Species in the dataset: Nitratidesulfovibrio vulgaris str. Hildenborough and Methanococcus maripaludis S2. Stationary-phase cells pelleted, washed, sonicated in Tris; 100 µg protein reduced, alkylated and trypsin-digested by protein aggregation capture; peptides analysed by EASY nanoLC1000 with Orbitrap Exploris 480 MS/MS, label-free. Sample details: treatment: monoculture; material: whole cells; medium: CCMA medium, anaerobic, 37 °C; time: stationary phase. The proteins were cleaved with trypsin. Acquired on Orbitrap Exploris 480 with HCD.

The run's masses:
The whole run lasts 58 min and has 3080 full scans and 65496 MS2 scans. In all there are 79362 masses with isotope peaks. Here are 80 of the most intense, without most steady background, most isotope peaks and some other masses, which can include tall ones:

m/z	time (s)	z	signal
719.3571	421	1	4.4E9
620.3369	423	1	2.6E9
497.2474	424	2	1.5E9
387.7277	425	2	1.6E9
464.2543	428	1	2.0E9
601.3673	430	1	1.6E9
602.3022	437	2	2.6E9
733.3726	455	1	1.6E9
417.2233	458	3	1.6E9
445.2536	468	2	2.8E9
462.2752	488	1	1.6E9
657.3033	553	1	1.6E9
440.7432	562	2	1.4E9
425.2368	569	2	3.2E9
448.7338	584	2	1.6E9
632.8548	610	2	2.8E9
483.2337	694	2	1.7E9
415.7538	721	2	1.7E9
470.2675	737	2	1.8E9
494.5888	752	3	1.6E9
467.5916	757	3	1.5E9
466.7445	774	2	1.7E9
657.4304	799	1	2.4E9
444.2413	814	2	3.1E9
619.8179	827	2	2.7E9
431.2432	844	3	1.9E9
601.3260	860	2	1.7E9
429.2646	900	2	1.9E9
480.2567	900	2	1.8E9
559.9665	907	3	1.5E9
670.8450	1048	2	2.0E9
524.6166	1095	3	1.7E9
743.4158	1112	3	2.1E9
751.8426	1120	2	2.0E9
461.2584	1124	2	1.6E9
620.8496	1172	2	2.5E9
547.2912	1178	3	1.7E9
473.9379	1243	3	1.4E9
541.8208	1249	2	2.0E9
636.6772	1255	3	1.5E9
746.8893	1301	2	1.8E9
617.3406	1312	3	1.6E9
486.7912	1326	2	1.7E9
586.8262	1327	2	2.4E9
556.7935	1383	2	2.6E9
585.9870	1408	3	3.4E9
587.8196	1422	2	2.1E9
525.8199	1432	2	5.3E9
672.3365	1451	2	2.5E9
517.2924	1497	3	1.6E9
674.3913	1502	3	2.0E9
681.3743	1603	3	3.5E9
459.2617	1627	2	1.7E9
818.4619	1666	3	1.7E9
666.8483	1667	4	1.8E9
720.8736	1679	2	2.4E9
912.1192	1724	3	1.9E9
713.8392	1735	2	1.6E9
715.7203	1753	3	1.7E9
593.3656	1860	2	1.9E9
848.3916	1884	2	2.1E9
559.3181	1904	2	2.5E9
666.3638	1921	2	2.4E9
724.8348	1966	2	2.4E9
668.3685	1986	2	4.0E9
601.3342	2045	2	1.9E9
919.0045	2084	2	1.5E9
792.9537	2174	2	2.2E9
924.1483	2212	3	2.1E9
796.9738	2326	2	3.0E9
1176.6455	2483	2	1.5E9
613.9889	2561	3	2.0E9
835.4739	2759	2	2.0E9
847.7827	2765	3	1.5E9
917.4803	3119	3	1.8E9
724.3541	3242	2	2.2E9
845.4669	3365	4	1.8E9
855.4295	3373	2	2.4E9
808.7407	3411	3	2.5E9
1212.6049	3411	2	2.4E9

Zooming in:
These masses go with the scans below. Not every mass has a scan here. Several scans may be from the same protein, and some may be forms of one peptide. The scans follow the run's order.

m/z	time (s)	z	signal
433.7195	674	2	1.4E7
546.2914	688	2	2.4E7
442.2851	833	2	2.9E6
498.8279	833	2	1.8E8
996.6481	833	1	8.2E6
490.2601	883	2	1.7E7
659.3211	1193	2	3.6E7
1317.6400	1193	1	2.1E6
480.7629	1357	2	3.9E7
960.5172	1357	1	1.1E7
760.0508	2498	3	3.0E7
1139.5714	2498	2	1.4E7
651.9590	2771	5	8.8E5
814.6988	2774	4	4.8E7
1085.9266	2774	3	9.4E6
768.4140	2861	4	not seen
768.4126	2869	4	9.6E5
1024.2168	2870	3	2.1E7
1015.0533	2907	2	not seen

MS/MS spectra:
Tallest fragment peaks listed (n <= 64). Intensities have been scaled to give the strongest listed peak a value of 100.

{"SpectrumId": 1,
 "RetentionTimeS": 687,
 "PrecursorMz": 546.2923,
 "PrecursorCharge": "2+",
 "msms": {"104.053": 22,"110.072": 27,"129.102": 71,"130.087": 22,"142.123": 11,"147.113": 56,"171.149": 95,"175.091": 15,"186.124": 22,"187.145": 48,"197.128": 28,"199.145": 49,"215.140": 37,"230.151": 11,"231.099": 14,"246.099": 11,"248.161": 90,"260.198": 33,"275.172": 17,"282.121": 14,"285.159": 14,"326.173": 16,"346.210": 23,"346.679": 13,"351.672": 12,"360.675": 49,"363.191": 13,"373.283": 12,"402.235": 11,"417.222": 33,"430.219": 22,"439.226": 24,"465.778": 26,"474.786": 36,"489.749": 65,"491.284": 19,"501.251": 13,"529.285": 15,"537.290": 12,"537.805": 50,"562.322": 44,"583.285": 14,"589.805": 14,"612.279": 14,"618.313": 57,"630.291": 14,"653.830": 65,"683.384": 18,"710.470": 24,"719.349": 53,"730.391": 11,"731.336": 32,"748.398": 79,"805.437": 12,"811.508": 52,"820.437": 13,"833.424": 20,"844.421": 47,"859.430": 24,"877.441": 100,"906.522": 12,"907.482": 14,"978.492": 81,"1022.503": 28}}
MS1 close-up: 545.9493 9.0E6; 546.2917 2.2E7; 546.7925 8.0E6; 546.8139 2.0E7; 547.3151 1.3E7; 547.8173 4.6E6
Fragment ions:
147.113	y1+ +K
248.161	y2+ +T
363.191	y3+ +D
491.284	y4+ +K
562.322	y5+ +A
748.398	y6+ +W
877.441	y7+ +E
439.226	y7++
978.492	y8+ +T
489.749	y8++
215.140	b2+ +IT
844.421	b7+
129.102	y1-H2O+
130.087	y1-NH3+
230.151	y2-H2O+
730.391	y6-H2O+
859.430	y7-H2O+
430.219	y7-H2O++
197.128	b2-H2O+
326.173	b3-H2O+
583.285	b5-H2O+
187.145	a2+
537.290	prec-H2O++
231.099	internal TE
501.251	internal WAKD
Interpretation: ITEWAKDTK
Estimated probability: 0.99
Probable second peptide in the scan: VVMAGGVDSHSHIAGAK [z=3] - b2+ 199.145, y3+ 275.172, y4+ 346.210, y7+ 683.384, y9+ 907.482, y10+ 1022.503

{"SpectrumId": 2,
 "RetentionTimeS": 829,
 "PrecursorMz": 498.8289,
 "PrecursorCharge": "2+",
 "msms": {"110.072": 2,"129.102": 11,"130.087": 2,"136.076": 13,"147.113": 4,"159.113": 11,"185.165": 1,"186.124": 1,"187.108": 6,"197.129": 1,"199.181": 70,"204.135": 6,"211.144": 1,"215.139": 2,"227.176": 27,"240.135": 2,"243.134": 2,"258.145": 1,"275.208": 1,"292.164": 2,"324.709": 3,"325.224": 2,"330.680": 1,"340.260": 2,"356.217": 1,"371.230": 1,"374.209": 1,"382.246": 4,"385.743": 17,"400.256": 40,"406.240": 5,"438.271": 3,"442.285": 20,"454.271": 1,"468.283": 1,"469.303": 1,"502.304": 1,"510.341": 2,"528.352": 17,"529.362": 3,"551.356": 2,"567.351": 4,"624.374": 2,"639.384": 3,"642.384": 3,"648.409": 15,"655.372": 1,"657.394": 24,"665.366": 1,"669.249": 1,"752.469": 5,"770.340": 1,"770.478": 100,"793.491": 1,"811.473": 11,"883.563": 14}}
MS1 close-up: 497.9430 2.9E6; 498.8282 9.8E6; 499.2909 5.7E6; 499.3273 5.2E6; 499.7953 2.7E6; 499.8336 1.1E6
Fragment ions:
147.113	y1+ +K
204.135	y2+ +G
400.256	y4+ +PV
528.352	y5+ +K
657.394	y6+ +E
770.478	y7+ +L
385.743	y7++
883.563	y8+ +I
442.285	y8++
227.176	b2+ +II
340.260	b3+ +L
469.303	b4+ +E
129.102	y1-H2O+
130.087	y1-NH3+
186.124	y2-H2O+
187.108	y2-NH3+
382.246	y4-H2O+
639.384	y6-H2O+
752.469	y7-H2O+
199.181	a2+
197.129	internal PV
215.139	internal LE-CO
240.135	internal EK-H2O
243.134	internal LE
258.145	internal EK
325.224	internal KPV
356.217	internal ILE
371.230	internal LEK
454.271	internal EKPV
468.283	internal LEKP
Interpretation: IILEKPVGK
Estimated probability: 0.99
Probable second peptide in the scan: SVYPIYKK [z=2] - y2+ 275.208, y3+ 438.271, y4+ 551.356, y5+ 648.409, y6+ 811.473

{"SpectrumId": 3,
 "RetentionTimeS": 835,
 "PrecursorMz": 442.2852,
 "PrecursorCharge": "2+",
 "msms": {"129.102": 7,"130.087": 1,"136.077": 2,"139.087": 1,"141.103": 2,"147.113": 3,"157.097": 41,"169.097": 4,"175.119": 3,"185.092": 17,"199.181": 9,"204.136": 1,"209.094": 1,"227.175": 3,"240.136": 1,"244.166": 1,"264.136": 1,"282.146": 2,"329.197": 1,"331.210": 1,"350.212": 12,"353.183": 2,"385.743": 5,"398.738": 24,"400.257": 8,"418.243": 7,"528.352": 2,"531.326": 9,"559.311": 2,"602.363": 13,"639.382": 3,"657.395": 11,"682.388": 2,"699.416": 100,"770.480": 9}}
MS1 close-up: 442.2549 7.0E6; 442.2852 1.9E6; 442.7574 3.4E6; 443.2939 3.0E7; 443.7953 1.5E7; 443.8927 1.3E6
Against scan 2, this peptide measures about 113.09 Da lighter. The two peak together, so the shorter may have broken off the longer in the ion source. Shared peaks include scan 2's b2+, y1+, y2+, y4+, y5+, y6+, y7+ and y7++.
Fragment ions:
147.113	y1+ +K
204.136	y2+ +G
400.257	y4+ +PV
528.352	y5+ +K
657.395	y6+ +E
770.480	y7+ +L
385.743	y7++
227.175	b2+ +IL
129.102	y1-H2O+
130.087	y1-NH3+
639.382	y6-H2O+
199.181	a2+
Interpretation: ILEKPVGK
Estimated probability: 0.99

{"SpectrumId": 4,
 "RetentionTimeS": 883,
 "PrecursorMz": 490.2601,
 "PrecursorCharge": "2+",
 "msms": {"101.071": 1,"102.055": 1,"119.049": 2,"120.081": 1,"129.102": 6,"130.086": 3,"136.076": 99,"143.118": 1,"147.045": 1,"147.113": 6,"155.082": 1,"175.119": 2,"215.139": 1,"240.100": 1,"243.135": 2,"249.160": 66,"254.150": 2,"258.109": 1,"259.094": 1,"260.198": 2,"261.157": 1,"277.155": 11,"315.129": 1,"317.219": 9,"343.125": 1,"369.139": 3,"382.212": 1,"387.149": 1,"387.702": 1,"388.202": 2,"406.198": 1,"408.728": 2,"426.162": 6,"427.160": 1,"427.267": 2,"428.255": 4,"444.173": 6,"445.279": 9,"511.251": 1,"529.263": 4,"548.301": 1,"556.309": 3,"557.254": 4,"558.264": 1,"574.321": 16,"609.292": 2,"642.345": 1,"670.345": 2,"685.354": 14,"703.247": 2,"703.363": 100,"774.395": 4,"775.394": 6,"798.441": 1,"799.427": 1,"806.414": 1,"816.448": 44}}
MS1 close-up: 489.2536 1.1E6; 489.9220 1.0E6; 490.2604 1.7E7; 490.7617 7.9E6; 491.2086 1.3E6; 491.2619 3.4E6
Fragment ions:
147.113	y1+ +K
260.198	y2+ +I
317.219	y3+ +G
445.279	y4+ +Q
574.321	y5+ +E
703.363	y6+ +E
816.448	y7+ +L
408.728	y7++
277.155	b2+ +YL
406.198	b3+ +E
129.102	y1-H2O+
130.086	y1-NH3+
427.267	y4-H2O+
428.255	y4-NH3+
556.309	y5-H2O+
685.354	y6-H2O+
798.441	y7-H2O+
799.427	y7-NH3+
249.160	a2+
215.139	internal LE-CO
240.100	internal EQ-H2O
243.135	internal LE
258.109	internal EQ
259.094	internal EE
315.129	internal EQG
369.139	internal EEQ-H2O
387.149	internal EEQ
444.173	internal EEQG
101.071	Q immonium
102.055	E immonium
136.076	Y immonium
Interpretation: YLEEQGIK
Estimated probability: 0.99

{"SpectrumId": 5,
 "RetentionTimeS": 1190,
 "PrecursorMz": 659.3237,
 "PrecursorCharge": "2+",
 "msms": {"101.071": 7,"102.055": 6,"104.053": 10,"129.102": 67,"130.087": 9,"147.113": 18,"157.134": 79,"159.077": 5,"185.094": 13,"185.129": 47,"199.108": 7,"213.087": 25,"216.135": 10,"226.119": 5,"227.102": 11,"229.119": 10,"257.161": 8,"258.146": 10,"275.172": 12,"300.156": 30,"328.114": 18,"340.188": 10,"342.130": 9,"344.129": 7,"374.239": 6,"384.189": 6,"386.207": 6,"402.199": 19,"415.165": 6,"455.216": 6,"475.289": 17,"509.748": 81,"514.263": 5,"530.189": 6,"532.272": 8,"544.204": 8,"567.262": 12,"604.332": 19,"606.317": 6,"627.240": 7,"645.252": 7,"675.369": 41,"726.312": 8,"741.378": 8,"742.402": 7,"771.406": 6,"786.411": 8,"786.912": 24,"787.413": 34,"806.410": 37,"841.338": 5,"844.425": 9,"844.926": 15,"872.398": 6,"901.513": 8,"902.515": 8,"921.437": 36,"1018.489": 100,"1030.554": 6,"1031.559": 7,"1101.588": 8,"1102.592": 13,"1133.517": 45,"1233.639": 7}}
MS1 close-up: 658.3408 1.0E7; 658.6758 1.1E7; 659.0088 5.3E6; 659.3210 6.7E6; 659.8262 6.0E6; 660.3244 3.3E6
Fragment ions:
147.113	y1+ +K
275.172	y2+ +Q
374.239	y3+ +V
475.289	y4+ +T
604.332	y5+ +E
675.369	y6+ +A
806.410	y7+ +M
921.437	y8+ +D
1018.489	y9+ +P
509.748	y9++
1133.517	y10+ +D
567.262	y10++
185.129	b2+ +AL
300.156	b3+ +D
129.102	y1-H2O+
130.087	y1-NH3+
257.161	y2-H2O+
258.146	y2-NH3+
157.134	a2+
185.094	internal DP-CO
213.087	internal DP
229.119	internal LD
328.114	internal DPD
344.129	internal PDM
415.165	internal PDMA
544.204	internal PDMAE
645.252	internal PDMAET
101.071	Q immonium
102.055	E immonium
104.053	M immonium
Interpretation: ALDPDMAETVQK
Estimated probability: 0.99
Probable second peptide in the scan: ASKDPELMAELQKEQQK [z=3] - b2+ 159.077, b4+ 402.199, y4+ 532.272, b7+ 741.378, y7+ 901.513, y8+ 1030.554, y9+ 1101.588

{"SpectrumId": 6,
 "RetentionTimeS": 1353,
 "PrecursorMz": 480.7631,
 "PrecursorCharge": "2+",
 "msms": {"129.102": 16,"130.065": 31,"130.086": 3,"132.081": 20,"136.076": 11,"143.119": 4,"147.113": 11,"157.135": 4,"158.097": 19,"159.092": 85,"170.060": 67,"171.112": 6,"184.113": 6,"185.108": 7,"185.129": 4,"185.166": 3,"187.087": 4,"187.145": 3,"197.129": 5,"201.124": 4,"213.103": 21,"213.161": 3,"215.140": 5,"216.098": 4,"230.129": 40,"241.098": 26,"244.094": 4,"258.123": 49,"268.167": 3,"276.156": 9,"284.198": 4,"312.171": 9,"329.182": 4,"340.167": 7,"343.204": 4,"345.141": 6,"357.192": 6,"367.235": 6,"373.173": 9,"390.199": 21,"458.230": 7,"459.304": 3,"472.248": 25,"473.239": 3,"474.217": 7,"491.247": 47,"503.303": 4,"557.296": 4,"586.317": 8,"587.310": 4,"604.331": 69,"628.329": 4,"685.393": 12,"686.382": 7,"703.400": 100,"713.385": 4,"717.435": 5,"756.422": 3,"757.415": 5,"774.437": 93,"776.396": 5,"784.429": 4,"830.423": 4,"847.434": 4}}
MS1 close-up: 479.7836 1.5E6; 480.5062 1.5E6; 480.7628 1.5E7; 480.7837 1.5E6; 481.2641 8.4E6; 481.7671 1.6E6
Fragment ions:
147.113	y1+ +K
276.156	y2+ +E
390.199	y3+ +N
491.247	y4+ +T
604.331	y5+ +L
703.400	y6+ +V
774.437	y7+ +A
258.123	b2+ +WA
357.192	b3+ +V
129.102	y1-H2O+
130.086	y1-NH3+
373.173	y3-NH3+
473.239	y4-H2O+
474.217	y4-NH3+
586.317	y5-H2O+
587.310	y5-NH3+
685.393	y6-H2O+
756.422	y7-H2O+
757.415	y7-NH3+
230.129	a2+
472.248	prec-NH3++
143.119	internal AV-CO
171.112	internal AV
185.166	internal VL-CO
187.145	internal LT-CO
197.129	internal LT-H2O
213.161	internal VL
215.140	internal LT
216.098	internal TN
244.094	internal NE
284.198	internal AVL
329.182	internal LTN
345.141	internal TNE
159.092	W immonium
Interpretation: WAVLTNEK
Estimated probability: 0.99

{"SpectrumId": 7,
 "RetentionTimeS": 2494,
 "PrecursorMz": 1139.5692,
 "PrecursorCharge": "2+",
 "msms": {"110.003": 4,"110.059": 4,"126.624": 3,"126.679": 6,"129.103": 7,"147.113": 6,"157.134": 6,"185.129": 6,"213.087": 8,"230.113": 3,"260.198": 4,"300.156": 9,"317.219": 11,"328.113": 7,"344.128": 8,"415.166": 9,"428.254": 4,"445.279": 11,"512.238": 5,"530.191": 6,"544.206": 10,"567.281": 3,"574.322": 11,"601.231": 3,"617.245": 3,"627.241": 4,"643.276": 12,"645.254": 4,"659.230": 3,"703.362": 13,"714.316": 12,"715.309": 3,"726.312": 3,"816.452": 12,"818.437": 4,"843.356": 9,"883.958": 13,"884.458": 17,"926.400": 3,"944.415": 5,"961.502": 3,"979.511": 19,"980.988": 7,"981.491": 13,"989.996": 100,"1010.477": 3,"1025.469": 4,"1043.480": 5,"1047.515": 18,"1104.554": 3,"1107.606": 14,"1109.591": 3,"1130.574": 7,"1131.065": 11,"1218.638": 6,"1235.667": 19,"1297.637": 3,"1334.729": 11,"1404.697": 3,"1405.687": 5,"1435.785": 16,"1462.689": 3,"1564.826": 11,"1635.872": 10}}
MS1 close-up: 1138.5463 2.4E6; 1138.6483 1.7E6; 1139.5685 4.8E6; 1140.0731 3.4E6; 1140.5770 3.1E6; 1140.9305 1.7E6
Against scan 5, the neutral mass is about 960.49 Da heavier. Recurring here: that scan's b2+, b3+ and y1+. Moved by the same mass: that scan's y2+ to 1235.667 (y10+ here), y3+ to 1334.729 (y11+ here), y4+ to 1435.785 (y12+ here), y5+ to 1564.826 (y13+ here), y6+ to 1635.872 (y14+ here).
Fragment ions:
147.113	y1+ +K
260.198	y2+ +I
317.219	y3+ +G
445.279	y4+ +Q
574.322	y5+ +E
703.362	y6+ +E
816.452	y7+ +L
979.511	y8+ +Y
1107.606	y9+ +K
1235.667	y10+ +Q
1334.729	y11+ +V
1435.785	y12+ +T
1564.826	y13+ +E
1635.872	y14+ +A
818.437	y14++
883.958	y15++ +M
989.996	y17++ +PD
1047.515	y18++ +D
185.129	b2+ +AL
300.156	b3+ +D
512.238	b5+ +PD
643.276	b6+ +M
714.316	b7+ +A
843.356	b8+ +E
944.415	b9+ +T
1043.480	b10+ +V
1462.689	b13+ +QKY
129.103	y1-H2O+
428.254	y4-NH3+
961.502	y8-H2O+
1218.638	y10-NH3+
980.988	y17-H2O++
981.491	y17-NH3++
926.400	b9-H2O+
1025.469	b10-H2O+
157.134	a2+
1130.574	prec-H2O++
1131.065	prec-NH3++
213.087	internal DP
328.113	internal DPD
344.128	internal PDM
415.166	internal PDMA
544.206	internal PDMAE
645.254	internal PDMAET
884.458	y15++ 13C
Interpretation: ALDPDMAETVQKYLEEQGIK
Estimated probability: 0.99

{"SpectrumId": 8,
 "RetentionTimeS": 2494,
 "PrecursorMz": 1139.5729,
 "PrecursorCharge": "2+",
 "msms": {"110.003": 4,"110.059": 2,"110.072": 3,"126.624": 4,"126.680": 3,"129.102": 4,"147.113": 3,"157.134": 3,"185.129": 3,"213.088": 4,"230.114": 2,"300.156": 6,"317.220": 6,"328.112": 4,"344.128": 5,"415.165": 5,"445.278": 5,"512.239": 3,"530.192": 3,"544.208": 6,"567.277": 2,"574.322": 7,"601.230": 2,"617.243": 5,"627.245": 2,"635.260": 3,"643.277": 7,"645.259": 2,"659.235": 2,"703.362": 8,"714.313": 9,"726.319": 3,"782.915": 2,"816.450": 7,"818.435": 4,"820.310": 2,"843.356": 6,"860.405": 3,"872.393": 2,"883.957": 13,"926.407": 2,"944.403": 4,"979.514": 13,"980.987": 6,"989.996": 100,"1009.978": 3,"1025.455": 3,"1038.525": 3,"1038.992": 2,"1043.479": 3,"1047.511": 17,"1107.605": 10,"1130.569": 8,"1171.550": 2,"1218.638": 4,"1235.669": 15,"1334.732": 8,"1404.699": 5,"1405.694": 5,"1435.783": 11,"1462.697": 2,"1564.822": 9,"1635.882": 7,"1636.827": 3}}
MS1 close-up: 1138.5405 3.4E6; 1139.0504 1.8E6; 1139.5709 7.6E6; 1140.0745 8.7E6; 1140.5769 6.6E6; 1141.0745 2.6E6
Same precursor as scan 7 and at about the same time. Recurring here: that scan's y11+, y12+, y13+, y14+, y14++, y15++, y17++ and y18++.
Fragment ions:
147.113	y1+ +K
317.220	y3+ +GI
445.278	y4+ +Q
574.322	y5+ +E
703.362	y6+ +E
816.450	y7+ +L
979.514	y8+ +Y
1107.605	y9+ +K
1235.669	y10+ +Q
1334.732	y11+ +V
1435.783	y12+ +T
1564.822	y13+ +E
782.915	y13++
1635.882	y14+ +A
818.435	y14++
883.957	y15++ +M
989.996	y17++ +PD
1047.511	y18++ +D
185.129	b2+ +AL
300.156	b3+ +D
512.239	b5+ +PD
643.277	b6+ +M
714.313	b7+ +A
843.356	b8+ +E
944.403	b9+ +T
1043.479	b10+ +V
1462.697	b13+ +QKY
1009.978	b18++
129.102	y1-H2O+
1218.638	y10-NH3+
980.987	y17-H2O++
1038.992	y18-NH3++
926.407	b9-H2O+
1025.455	b10-H2O+
157.134	a2+
1130.569	prec-H2O++
213.088	internal DP
328.112	internal DPD
344.128	internal PDM
415.165	internal PDMA
544.208	internal PDMAE
645.259	internal PDMAET
Interpretation: ALDPDMAETVQKYLEEQGIK
Estimated probability: 0.99

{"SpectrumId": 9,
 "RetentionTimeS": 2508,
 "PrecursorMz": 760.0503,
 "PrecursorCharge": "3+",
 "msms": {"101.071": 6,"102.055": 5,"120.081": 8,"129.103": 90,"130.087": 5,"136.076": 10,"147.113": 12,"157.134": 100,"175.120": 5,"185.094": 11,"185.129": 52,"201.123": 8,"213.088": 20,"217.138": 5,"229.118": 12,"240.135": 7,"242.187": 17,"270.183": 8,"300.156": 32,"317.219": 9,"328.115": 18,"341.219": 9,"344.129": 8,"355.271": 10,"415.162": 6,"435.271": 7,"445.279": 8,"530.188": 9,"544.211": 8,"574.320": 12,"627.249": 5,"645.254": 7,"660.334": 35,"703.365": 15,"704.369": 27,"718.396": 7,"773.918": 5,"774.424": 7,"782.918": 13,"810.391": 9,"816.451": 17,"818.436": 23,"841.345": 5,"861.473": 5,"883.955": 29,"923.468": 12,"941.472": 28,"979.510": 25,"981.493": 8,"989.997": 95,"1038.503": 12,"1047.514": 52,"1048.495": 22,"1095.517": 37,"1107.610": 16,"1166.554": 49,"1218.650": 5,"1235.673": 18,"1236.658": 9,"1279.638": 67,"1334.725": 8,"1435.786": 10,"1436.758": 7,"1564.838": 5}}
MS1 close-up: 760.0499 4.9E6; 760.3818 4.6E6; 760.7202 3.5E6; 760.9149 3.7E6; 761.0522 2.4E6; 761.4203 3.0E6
The same neutral mass as scan 8, at another charge and at about the same time. The peaks in common include that scan's y11+, y12+, y13+, y13++, y14++, y15++, y17++ and y18++.
Fragment ions:
147.113	y1+ +K
317.219	y3+ +GI
445.279	y4+ +Q
574.320	y5+ +E
703.365	y6+ +E
816.451	y7+ +L
979.510	y8+ +Y
1107.610	y9+ +K
1235.673	y10+ +Q
1334.725	y11+ +V
1435.786	y12+ +T
718.396	y12++
1564.838	y13+ +E
782.918	y13++
818.436	y14++ +A
883.955	y15++ +M
941.472	y16++ +D
989.997	y17++ +P
660.334	y17+++
1047.514	y18++ +D
185.129	b2+ +AL
300.156	b3+ +D
129.103	y1-H2O+
130.087	y1-NH3+
1218.650	y10-NH3+
773.918	y13-H2O++
981.493	y17-NH3++
1038.503	y18-H2O++
157.134	a2+
185.094	internal DP-CO
201.123	internal TV
213.088	internal DP
229.118	internal LD
328.115	internal DPD
344.129	internal PDM
544.211	internal PDMAE
645.254	internal PDMAET
101.071	Q immonium
102.055	E immonium
136.076	Y immonium
774.424	y13-H2O++ 13C
Interpretation: ALDPDMAETVQKYLEEQGIK
Estimated probability: 0.99
Probable second peptide in the scan: LKLAGDLMEDLFR [z=2] - y1+ 175.120, b2+ 242.187, b3+ 355.271, y3+ 435.271, y7+ 923.468, y9+ 1095.517, y10+ 1166.554, y11+ 1279.638

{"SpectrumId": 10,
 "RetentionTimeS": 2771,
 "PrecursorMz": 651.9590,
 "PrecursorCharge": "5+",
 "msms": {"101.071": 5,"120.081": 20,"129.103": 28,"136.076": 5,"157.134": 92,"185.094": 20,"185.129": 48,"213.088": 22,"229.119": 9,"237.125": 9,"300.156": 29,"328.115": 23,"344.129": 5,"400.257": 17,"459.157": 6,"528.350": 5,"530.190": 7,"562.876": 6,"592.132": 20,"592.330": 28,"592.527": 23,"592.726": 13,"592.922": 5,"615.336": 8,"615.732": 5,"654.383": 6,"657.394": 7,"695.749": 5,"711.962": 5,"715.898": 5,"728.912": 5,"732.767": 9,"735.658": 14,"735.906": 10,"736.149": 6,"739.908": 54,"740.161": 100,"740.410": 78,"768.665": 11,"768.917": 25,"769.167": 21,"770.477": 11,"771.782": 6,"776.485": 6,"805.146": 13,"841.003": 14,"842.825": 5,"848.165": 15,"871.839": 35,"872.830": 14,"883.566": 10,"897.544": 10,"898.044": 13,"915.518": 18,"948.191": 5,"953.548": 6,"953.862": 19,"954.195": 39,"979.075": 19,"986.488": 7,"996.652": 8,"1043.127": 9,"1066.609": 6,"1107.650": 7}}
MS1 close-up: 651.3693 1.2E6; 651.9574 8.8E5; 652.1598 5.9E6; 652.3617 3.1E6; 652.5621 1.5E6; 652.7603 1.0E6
Against scan 2, the neutral mass is about 2259.12 Da heavier. Recurring here: that scan's y4+, y5+, y6+, y7+ and y8+.
Fragment ions:
400.257	y4+
528.350	y5+ +K
657.394	y6+ +E
770.477	y7+ +L
883.566	y8+ +I
996.652	y9+ +I
562.876	y10++ +K
711.962	y13++ +QGI
776.485	y14++ +E
841.003	y15++ +E
897.544	y16++ +L
979.075	y17++ +Y
1043.127	y18++ +K
695.749	y18+++
805.146	y21+++ +TVQ
848.165	y22+++ +E
871.839	y23+++ +A
915.518	y24+++ +M
953.862	y25+++ +D
592.132	y26^5 +P
185.129	b2+ +AL
300.156	b3+ +D
129.103	y1-H2O+
157.134	a2+
328.115	internal DPD
344.129	internal PDM
459.157	internal DPDM
101.071	Q immonium
136.076	Y immonium
592.330	y26^5 13C
592.527	y26^5 13C2
592.726	y26^5 13C3
898.044	y16++ 13C
954.195	y25+++ 13C
Interpretation: ALDPDMAETVQKYLEEQGIKIILEKPVGK
Estimated probability: 0.99

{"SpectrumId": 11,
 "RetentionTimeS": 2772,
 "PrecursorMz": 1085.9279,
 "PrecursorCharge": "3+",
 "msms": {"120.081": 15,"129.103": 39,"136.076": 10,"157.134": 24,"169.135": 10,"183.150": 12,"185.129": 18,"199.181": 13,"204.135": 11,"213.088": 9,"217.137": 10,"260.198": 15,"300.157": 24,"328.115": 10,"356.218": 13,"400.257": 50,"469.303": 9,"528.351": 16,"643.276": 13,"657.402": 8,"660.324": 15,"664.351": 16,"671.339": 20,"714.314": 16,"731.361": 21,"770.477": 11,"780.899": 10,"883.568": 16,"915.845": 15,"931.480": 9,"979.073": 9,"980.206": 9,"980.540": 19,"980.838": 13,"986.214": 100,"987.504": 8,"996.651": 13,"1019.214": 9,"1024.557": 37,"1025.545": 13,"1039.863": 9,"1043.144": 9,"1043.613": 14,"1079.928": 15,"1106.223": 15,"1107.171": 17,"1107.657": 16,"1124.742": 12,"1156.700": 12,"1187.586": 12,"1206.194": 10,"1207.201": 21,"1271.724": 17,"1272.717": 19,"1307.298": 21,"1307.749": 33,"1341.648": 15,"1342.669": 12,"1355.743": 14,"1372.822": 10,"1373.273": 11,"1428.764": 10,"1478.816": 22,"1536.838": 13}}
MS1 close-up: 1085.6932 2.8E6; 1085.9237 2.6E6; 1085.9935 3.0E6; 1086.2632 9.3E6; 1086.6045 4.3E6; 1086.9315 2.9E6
Same neutral mass as scan 10, in a different charge state and at about the same time. Shared peaks include that scan's b3+, y4+, y5+, y6+, y7+, y8+, y9+ and y17++.
Fragment ions:
204.135	y2+ +GK
400.257	y4+ +PV
528.351	y5+ +K
657.402	y6+ +E
770.477	y7+ +L
883.568	y8+ +I
996.651	y9+ +I
1124.742	y10+ +K
979.073	y17++
1156.700	y20++ +VQK
1207.201	y21++ +T
1271.724	y22++ +E
1478.816	y26++
986.214	y26+++
1024.557	y27+++ +D
185.129	b2+ +AL
300.157	b3+ +D
643.276	b6+ +PDM
714.314	b7+ +A
1428.764	b25++
129.103	y1-H2O+
157.134	a2+
1079.928	prec-H2O+++
328.115	internal DPD
356.218	internal ILE
469.303	internal IILE
136.076	Y immonium
Interpretation: ALDPDMAETVQKYLEEQGIKIILEKPVGK
Estimated probability: 0.99

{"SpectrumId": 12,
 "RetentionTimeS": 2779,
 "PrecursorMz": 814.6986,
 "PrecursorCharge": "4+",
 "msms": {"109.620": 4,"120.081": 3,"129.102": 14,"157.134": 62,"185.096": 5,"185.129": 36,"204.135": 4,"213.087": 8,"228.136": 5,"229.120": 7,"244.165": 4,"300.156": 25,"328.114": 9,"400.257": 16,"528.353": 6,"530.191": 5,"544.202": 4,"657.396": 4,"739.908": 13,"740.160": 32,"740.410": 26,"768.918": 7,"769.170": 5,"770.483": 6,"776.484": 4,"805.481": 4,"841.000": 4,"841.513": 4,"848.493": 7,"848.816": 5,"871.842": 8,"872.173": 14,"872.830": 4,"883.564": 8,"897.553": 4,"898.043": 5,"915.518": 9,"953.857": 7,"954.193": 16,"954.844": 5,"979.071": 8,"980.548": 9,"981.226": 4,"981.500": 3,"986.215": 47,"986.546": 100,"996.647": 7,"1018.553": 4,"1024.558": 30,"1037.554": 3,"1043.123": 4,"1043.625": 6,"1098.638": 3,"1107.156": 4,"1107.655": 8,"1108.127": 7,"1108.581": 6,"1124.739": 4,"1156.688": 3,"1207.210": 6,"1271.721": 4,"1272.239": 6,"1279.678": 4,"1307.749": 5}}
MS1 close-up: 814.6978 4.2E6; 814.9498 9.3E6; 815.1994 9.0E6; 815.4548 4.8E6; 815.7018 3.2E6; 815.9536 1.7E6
Same neutral mass as scan 11, in a different charge state and at about the same time. Shared peaks include scan 11's y9+, y10+, y17++, y20++, y21++, y22++, y26+++ and y27+++.
Fragment ions:
204.135	y2+ +GK
400.257	y4+ +PV
528.353	y5+ +K
657.396	y6+ +E
770.483	y7+ +L
883.564	y8+ +I
996.647	y9+ +I
1124.739	y10+ +K
776.484	y14++
841.000	y15++ +E
897.553	y16++ +L
979.071	y17++ +Y
1043.123	y18++ +K
1107.156	y19++ +Q
1156.688	y20++ +V
1207.210	y21++ +T
1271.721	y22++ +E
871.842	y23+++ +A
915.518	y24+++ +M
953.857	y25+++ +D
986.215	y26+++ +P
739.908	y26++++
1024.558	y27+++ +D
185.129	b2+ +AL
300.156	b3+ +D
129.102	y1-H2O+
1098.638	y19-NH3++
157.134	a2+
213.087	internal DP
228.136	internal VQ
229.120	internal LD
328.114	internal DPD
740.160	y26++++ 13C
740.410	y26++++ 13C2
872.173	y23+++ 13C
954.193	y25+++ 13C
986.546	y26+++ 13C
1043.625	y18++ 13C
1107.655	y19++ 13C
Interpretation: ALDPDMAETVQKYLEEQGIKIILEKPVGK
Estimated probability: 0.99

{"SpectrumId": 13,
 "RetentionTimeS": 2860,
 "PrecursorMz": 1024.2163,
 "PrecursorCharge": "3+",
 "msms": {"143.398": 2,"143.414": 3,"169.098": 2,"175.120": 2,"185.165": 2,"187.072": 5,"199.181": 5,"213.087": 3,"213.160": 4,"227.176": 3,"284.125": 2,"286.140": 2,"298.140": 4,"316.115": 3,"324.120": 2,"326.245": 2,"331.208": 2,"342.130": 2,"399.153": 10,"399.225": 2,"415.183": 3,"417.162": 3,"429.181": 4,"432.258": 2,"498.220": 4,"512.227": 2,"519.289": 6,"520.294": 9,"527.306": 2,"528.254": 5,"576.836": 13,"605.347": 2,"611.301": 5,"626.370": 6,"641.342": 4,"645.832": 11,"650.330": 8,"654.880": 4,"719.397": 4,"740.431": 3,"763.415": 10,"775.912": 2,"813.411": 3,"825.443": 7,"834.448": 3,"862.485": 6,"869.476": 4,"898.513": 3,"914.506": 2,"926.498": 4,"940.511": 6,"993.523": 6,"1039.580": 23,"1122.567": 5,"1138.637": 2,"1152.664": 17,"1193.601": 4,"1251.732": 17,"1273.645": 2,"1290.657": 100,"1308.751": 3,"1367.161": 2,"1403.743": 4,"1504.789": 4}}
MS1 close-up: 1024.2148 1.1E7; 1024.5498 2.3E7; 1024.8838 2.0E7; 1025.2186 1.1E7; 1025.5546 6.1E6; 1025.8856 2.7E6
Fragment ions:
175.120	y1+ +R
331.208	y3+ +GV
432.258	y4+ +T
519.289	y5+ +S
650.330	y6+ +M
763.415	y7+ +I
862.485	y8+ +V
993.523	y9+ +M
1122.567	y10+ +E
1193.601	y11+ +A
1290.657	y12+ +P
645.832	y12++
1403.743	y13+ +I
1504.789	y14+ +T
227.176	b2+ +II
740.431	b7+
869.476	b8+ +E
940.511	b9+ +A
1039.580	b10+ +V
520.294	b10++
1152.664	b11+ +L
576.836	b11++
1251.732	b12+ +V
626.370	b12++
1308.751	b13+ +G
654.880	b13++
719.397	b14++ +E
834.448	b16++ +ET
825.443	b16-H2O++
199.181	a2+
169.098	internal PA
185.165	internal VL-CO
187.072	internal GE
213.160	internal VL
286.140	internal VGE
298.140	internal PAE
316.115	internal GEE
399.225	internal VEAV
415.183	internal VGEE
417.162	internal GEET
429.181	internal PAEM
528.254	internal PAEMV
Interpretation: IIGNDKVEAVLVGEETIPAEMVIMSTGVR
Estimated probability: 0.99

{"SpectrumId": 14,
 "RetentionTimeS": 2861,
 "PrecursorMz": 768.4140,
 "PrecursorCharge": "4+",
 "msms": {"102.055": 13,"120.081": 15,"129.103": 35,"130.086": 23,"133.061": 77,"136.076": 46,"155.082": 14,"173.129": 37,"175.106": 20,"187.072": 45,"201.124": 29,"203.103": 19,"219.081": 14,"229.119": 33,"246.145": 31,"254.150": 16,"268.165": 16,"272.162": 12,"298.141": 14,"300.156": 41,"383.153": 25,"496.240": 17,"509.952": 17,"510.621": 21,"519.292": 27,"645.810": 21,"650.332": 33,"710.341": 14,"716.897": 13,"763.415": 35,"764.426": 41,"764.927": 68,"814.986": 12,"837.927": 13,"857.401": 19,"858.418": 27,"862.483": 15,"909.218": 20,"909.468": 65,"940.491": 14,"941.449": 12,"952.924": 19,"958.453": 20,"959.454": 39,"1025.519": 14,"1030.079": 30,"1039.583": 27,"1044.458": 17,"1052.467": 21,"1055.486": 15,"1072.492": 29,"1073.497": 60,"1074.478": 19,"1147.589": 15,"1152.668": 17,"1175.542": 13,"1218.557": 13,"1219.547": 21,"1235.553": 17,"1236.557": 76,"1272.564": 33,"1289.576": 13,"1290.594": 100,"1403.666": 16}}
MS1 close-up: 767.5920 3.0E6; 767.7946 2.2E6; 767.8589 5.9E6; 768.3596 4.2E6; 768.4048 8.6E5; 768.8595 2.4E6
The same neutral mass as scan 13, at another charge and at about the same time. Shared peaks include scan 13's b10+, b11+, y5+, y6+, y7+ and y8+.
Fragment ions:
519.292	y5+
650.332	y6+ +M
763.415	y7+ +I
862.483	y8+ +V
1039.583	b10+
1152.668	b11+ +L
496.240	b5-NH3+
102.055	E immonium
Interpretation: IIGNDKVEAVLVGEETIPAEMVIMSTGVR
Estimated probability: 0.60
Lower-ranked matches: none of these (prob. 0.40)

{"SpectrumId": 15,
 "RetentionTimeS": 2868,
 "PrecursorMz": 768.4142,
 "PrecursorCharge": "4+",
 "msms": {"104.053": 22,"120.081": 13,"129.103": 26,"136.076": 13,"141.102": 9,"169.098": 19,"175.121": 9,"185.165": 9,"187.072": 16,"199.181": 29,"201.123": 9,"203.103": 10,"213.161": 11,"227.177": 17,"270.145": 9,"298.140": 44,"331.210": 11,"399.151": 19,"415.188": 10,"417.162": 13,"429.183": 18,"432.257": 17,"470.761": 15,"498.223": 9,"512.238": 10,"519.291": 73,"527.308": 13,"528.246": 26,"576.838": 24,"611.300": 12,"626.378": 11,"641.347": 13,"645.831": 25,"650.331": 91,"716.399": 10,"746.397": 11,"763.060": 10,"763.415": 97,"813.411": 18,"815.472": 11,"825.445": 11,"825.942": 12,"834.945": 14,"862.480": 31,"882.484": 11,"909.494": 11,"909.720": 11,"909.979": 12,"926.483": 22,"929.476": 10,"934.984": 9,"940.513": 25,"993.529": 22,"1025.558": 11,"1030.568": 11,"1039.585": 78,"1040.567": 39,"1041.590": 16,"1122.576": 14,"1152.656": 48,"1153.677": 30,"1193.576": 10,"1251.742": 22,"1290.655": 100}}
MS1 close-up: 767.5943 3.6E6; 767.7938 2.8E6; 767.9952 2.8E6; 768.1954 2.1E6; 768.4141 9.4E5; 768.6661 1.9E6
The same neutral mass as scan 13, at another charge and at about the same time. Shared peaks include that scan's y5+, y6+, y7+, y8+, y9+, y10+, y12+ and y12++.
Fragment ions:
175.121	y1+ +R
331.210	y3+ +GV
432.257	y4+ +T
519.291	y5+ +S
650.331	y6+ +M
763.415	y7+ +I
862.480	y8+ +V
993.529	y9+ +M
1122.576	y10+ +E
1290.655	y12+ +PA
645.831	y12++
227.177	b2+ +II
940.513	b9+
470.761	b9++
1039.585	b10+ +V
1152.656	b11+ +L
576.838	b11++
1251.742	b12+ +V
626.378	b12++
746.397	y7-NH3+
825.445	b16-H2O++
825.942	b16-NH3++
882.484	b17-NH3++
1030.568	b20-H2O++
199.181	a2+
141.102	internal PA-CO
169.098	internal PA
185.165	internal VL-CO
187.072	internal GE
213.161	internal VL
298.140	internal PAE
417.162	internal GEET
429.183	internal PAEM
104.053	M immonium
Interpretation: IIGNDKVEAVLVGEETIPAEMVIMSTGVR
Estimated probability: 0.99

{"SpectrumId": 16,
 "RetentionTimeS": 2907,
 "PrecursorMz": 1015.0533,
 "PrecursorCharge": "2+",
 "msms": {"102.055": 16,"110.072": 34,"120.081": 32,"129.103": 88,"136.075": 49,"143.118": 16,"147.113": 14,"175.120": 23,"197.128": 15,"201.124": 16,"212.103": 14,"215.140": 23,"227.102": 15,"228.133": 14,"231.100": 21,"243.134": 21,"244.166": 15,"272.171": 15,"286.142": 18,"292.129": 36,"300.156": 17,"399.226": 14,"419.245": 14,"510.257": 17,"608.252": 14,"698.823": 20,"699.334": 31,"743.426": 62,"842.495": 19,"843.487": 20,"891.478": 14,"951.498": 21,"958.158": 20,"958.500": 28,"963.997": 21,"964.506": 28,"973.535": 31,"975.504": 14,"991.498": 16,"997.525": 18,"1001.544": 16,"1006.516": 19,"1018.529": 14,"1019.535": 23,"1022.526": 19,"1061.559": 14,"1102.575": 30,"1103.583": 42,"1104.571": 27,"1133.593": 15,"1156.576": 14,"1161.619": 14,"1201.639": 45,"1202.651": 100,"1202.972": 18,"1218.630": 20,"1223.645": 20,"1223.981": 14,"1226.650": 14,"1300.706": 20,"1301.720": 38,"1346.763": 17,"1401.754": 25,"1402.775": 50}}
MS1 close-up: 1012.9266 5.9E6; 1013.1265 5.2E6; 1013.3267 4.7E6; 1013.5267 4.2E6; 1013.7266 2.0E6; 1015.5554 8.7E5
Fragment ions:
175.120	y1+ +R
272.171	y2+ +P
419.245	y3+ +F
743.426	y6+ +PQV
842.495	y7+ +V
973.535	y8+ +M
1102.575	y9+ +E
1201.639	y10+ +V
1300.706	y11+ +V
1401.754	y12+ +T
243.134	b2+ +EI
300.156	b3+ +G
510.257	b5-H2O+
102.055	a1+
215.140	a2+
286.142	internal GLD
399.226	internal IGLD
120.081	F immonium
1103.583	y9+ 13C
1202.651	y10+ 13C
1301.720	y11+ 13C
Interpretation: EIGLDVTVVEMVPQVFPR isolated at M+1
Estimated probability: 0.60
Lower-ranked matches: ELGLDVTVVEMVPQVFPR isolated at M+1 (prob. 0.35)
The I/L forms fit the peaks equally well.

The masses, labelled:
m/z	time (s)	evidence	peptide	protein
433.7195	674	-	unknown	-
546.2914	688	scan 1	ITEWAKDTK	NAD(P)H: rubredoxin oxidoreductase (NPOR) (Q6LXT8)
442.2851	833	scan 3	ILEKPVGK	NAD(P)H: rubredoxin oxidoreductase (NPOR) (Q6LXT8)
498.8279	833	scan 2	IILEKPVGK	NAD(P)H: rubredoxin oxidoreductase (NPOR) (Q6LXT8)
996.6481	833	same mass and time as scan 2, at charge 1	IILEKPVGK	NAD(P)H: rubredoxin oxidoreductase (NPOR) (Q6LXT8)
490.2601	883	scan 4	YLEEQGIK	NAD(P)H: rubredoxin oxidoreductase (NPOR) (Q6LXT8)
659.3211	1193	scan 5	ALDPDMAETVQK	NAD(P)H: rubredoxin oxidoreductase (NPOR) (Q6LXT8)
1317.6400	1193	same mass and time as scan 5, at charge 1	ALDPDMAETVQK	NAD(P)H: rubredoxin oxidoreductase (NPOR) (Q6LXT8)
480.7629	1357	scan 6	WAVLTNEK	NAD(P)H: rubredoxin oxidoreductase (NPOR) (Q6LXT8)
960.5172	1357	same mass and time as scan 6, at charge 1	WAVLTNEK	NAD(P)H: rubredoxin oxidoreductase (NPOR) (Q6LXT8)
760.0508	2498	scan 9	ALDPDMAETVQKYLEEQGIK	NAD(P)H: rubredoxin oxidoreductase (NPOR) (Q6LXT8)
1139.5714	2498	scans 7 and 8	ALDPDMAETVQKYLEEQGIK	NAD(P)H: rubredoxin oxidoreductase (NPOR) (Q6LXT8)
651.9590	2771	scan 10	ALDPDMAETVQKYLEEQGIKIILEKPVGK	NAD(P)H: rubredoxin oxidoreductase (NPOR) (Q6LXT8)
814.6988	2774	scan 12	ALDPDMAETVQKYLEEQGIKIILEKPVGK	NAD(P)H: rubredoxin oxidoreductase (NPOR) (Q6LXT8)
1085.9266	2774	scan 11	ALDPDMAETVQKYLEEQGIKIILEKPVGK	NAD(P)H: rubredoxin oxidoreductase (NPOR) (Q6LXT8)
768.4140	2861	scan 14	IIGNDKVEAVLVGEETIPAEMVIMSTGVR (uncertain)	NAD(P)H: rubredoxin oxidoreductase (NPOR) (Q6LXT8), if the peptide is right
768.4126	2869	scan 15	IIGNDKVEAVLVGEETIPAEMVIMSTGVR	NAD(P)H: rubredoxin oxidoreductase (NPOR) (Q6LXT8)
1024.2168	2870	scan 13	IIGNDKVEAVLVGEETIPAEMVIMSTGVR	NAD(P)H: rubredoxin oxidoreductase (NPOR) (Q6LXT8)
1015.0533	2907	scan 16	EIGLDVTVVEMVPQVFPR isolated at M+1 (I or L uncertain)	NAD(P)H: rubredoxin oxidoreductase (NPOR) (Q6LXT8)

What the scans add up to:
- Scans 1, 2, 3, 4, 5, 6, 7, 8, 9, 10, 11, 12, 13, 15 and 16: 10 peptides of NAD(P)H: rubredoxin oxidoreductase (NPOR) (MMP1259, Q6LXT8). These scans cover residues 138-146, 166-241 and 257-264 of its 442 residues. Scan 14 may belong here too.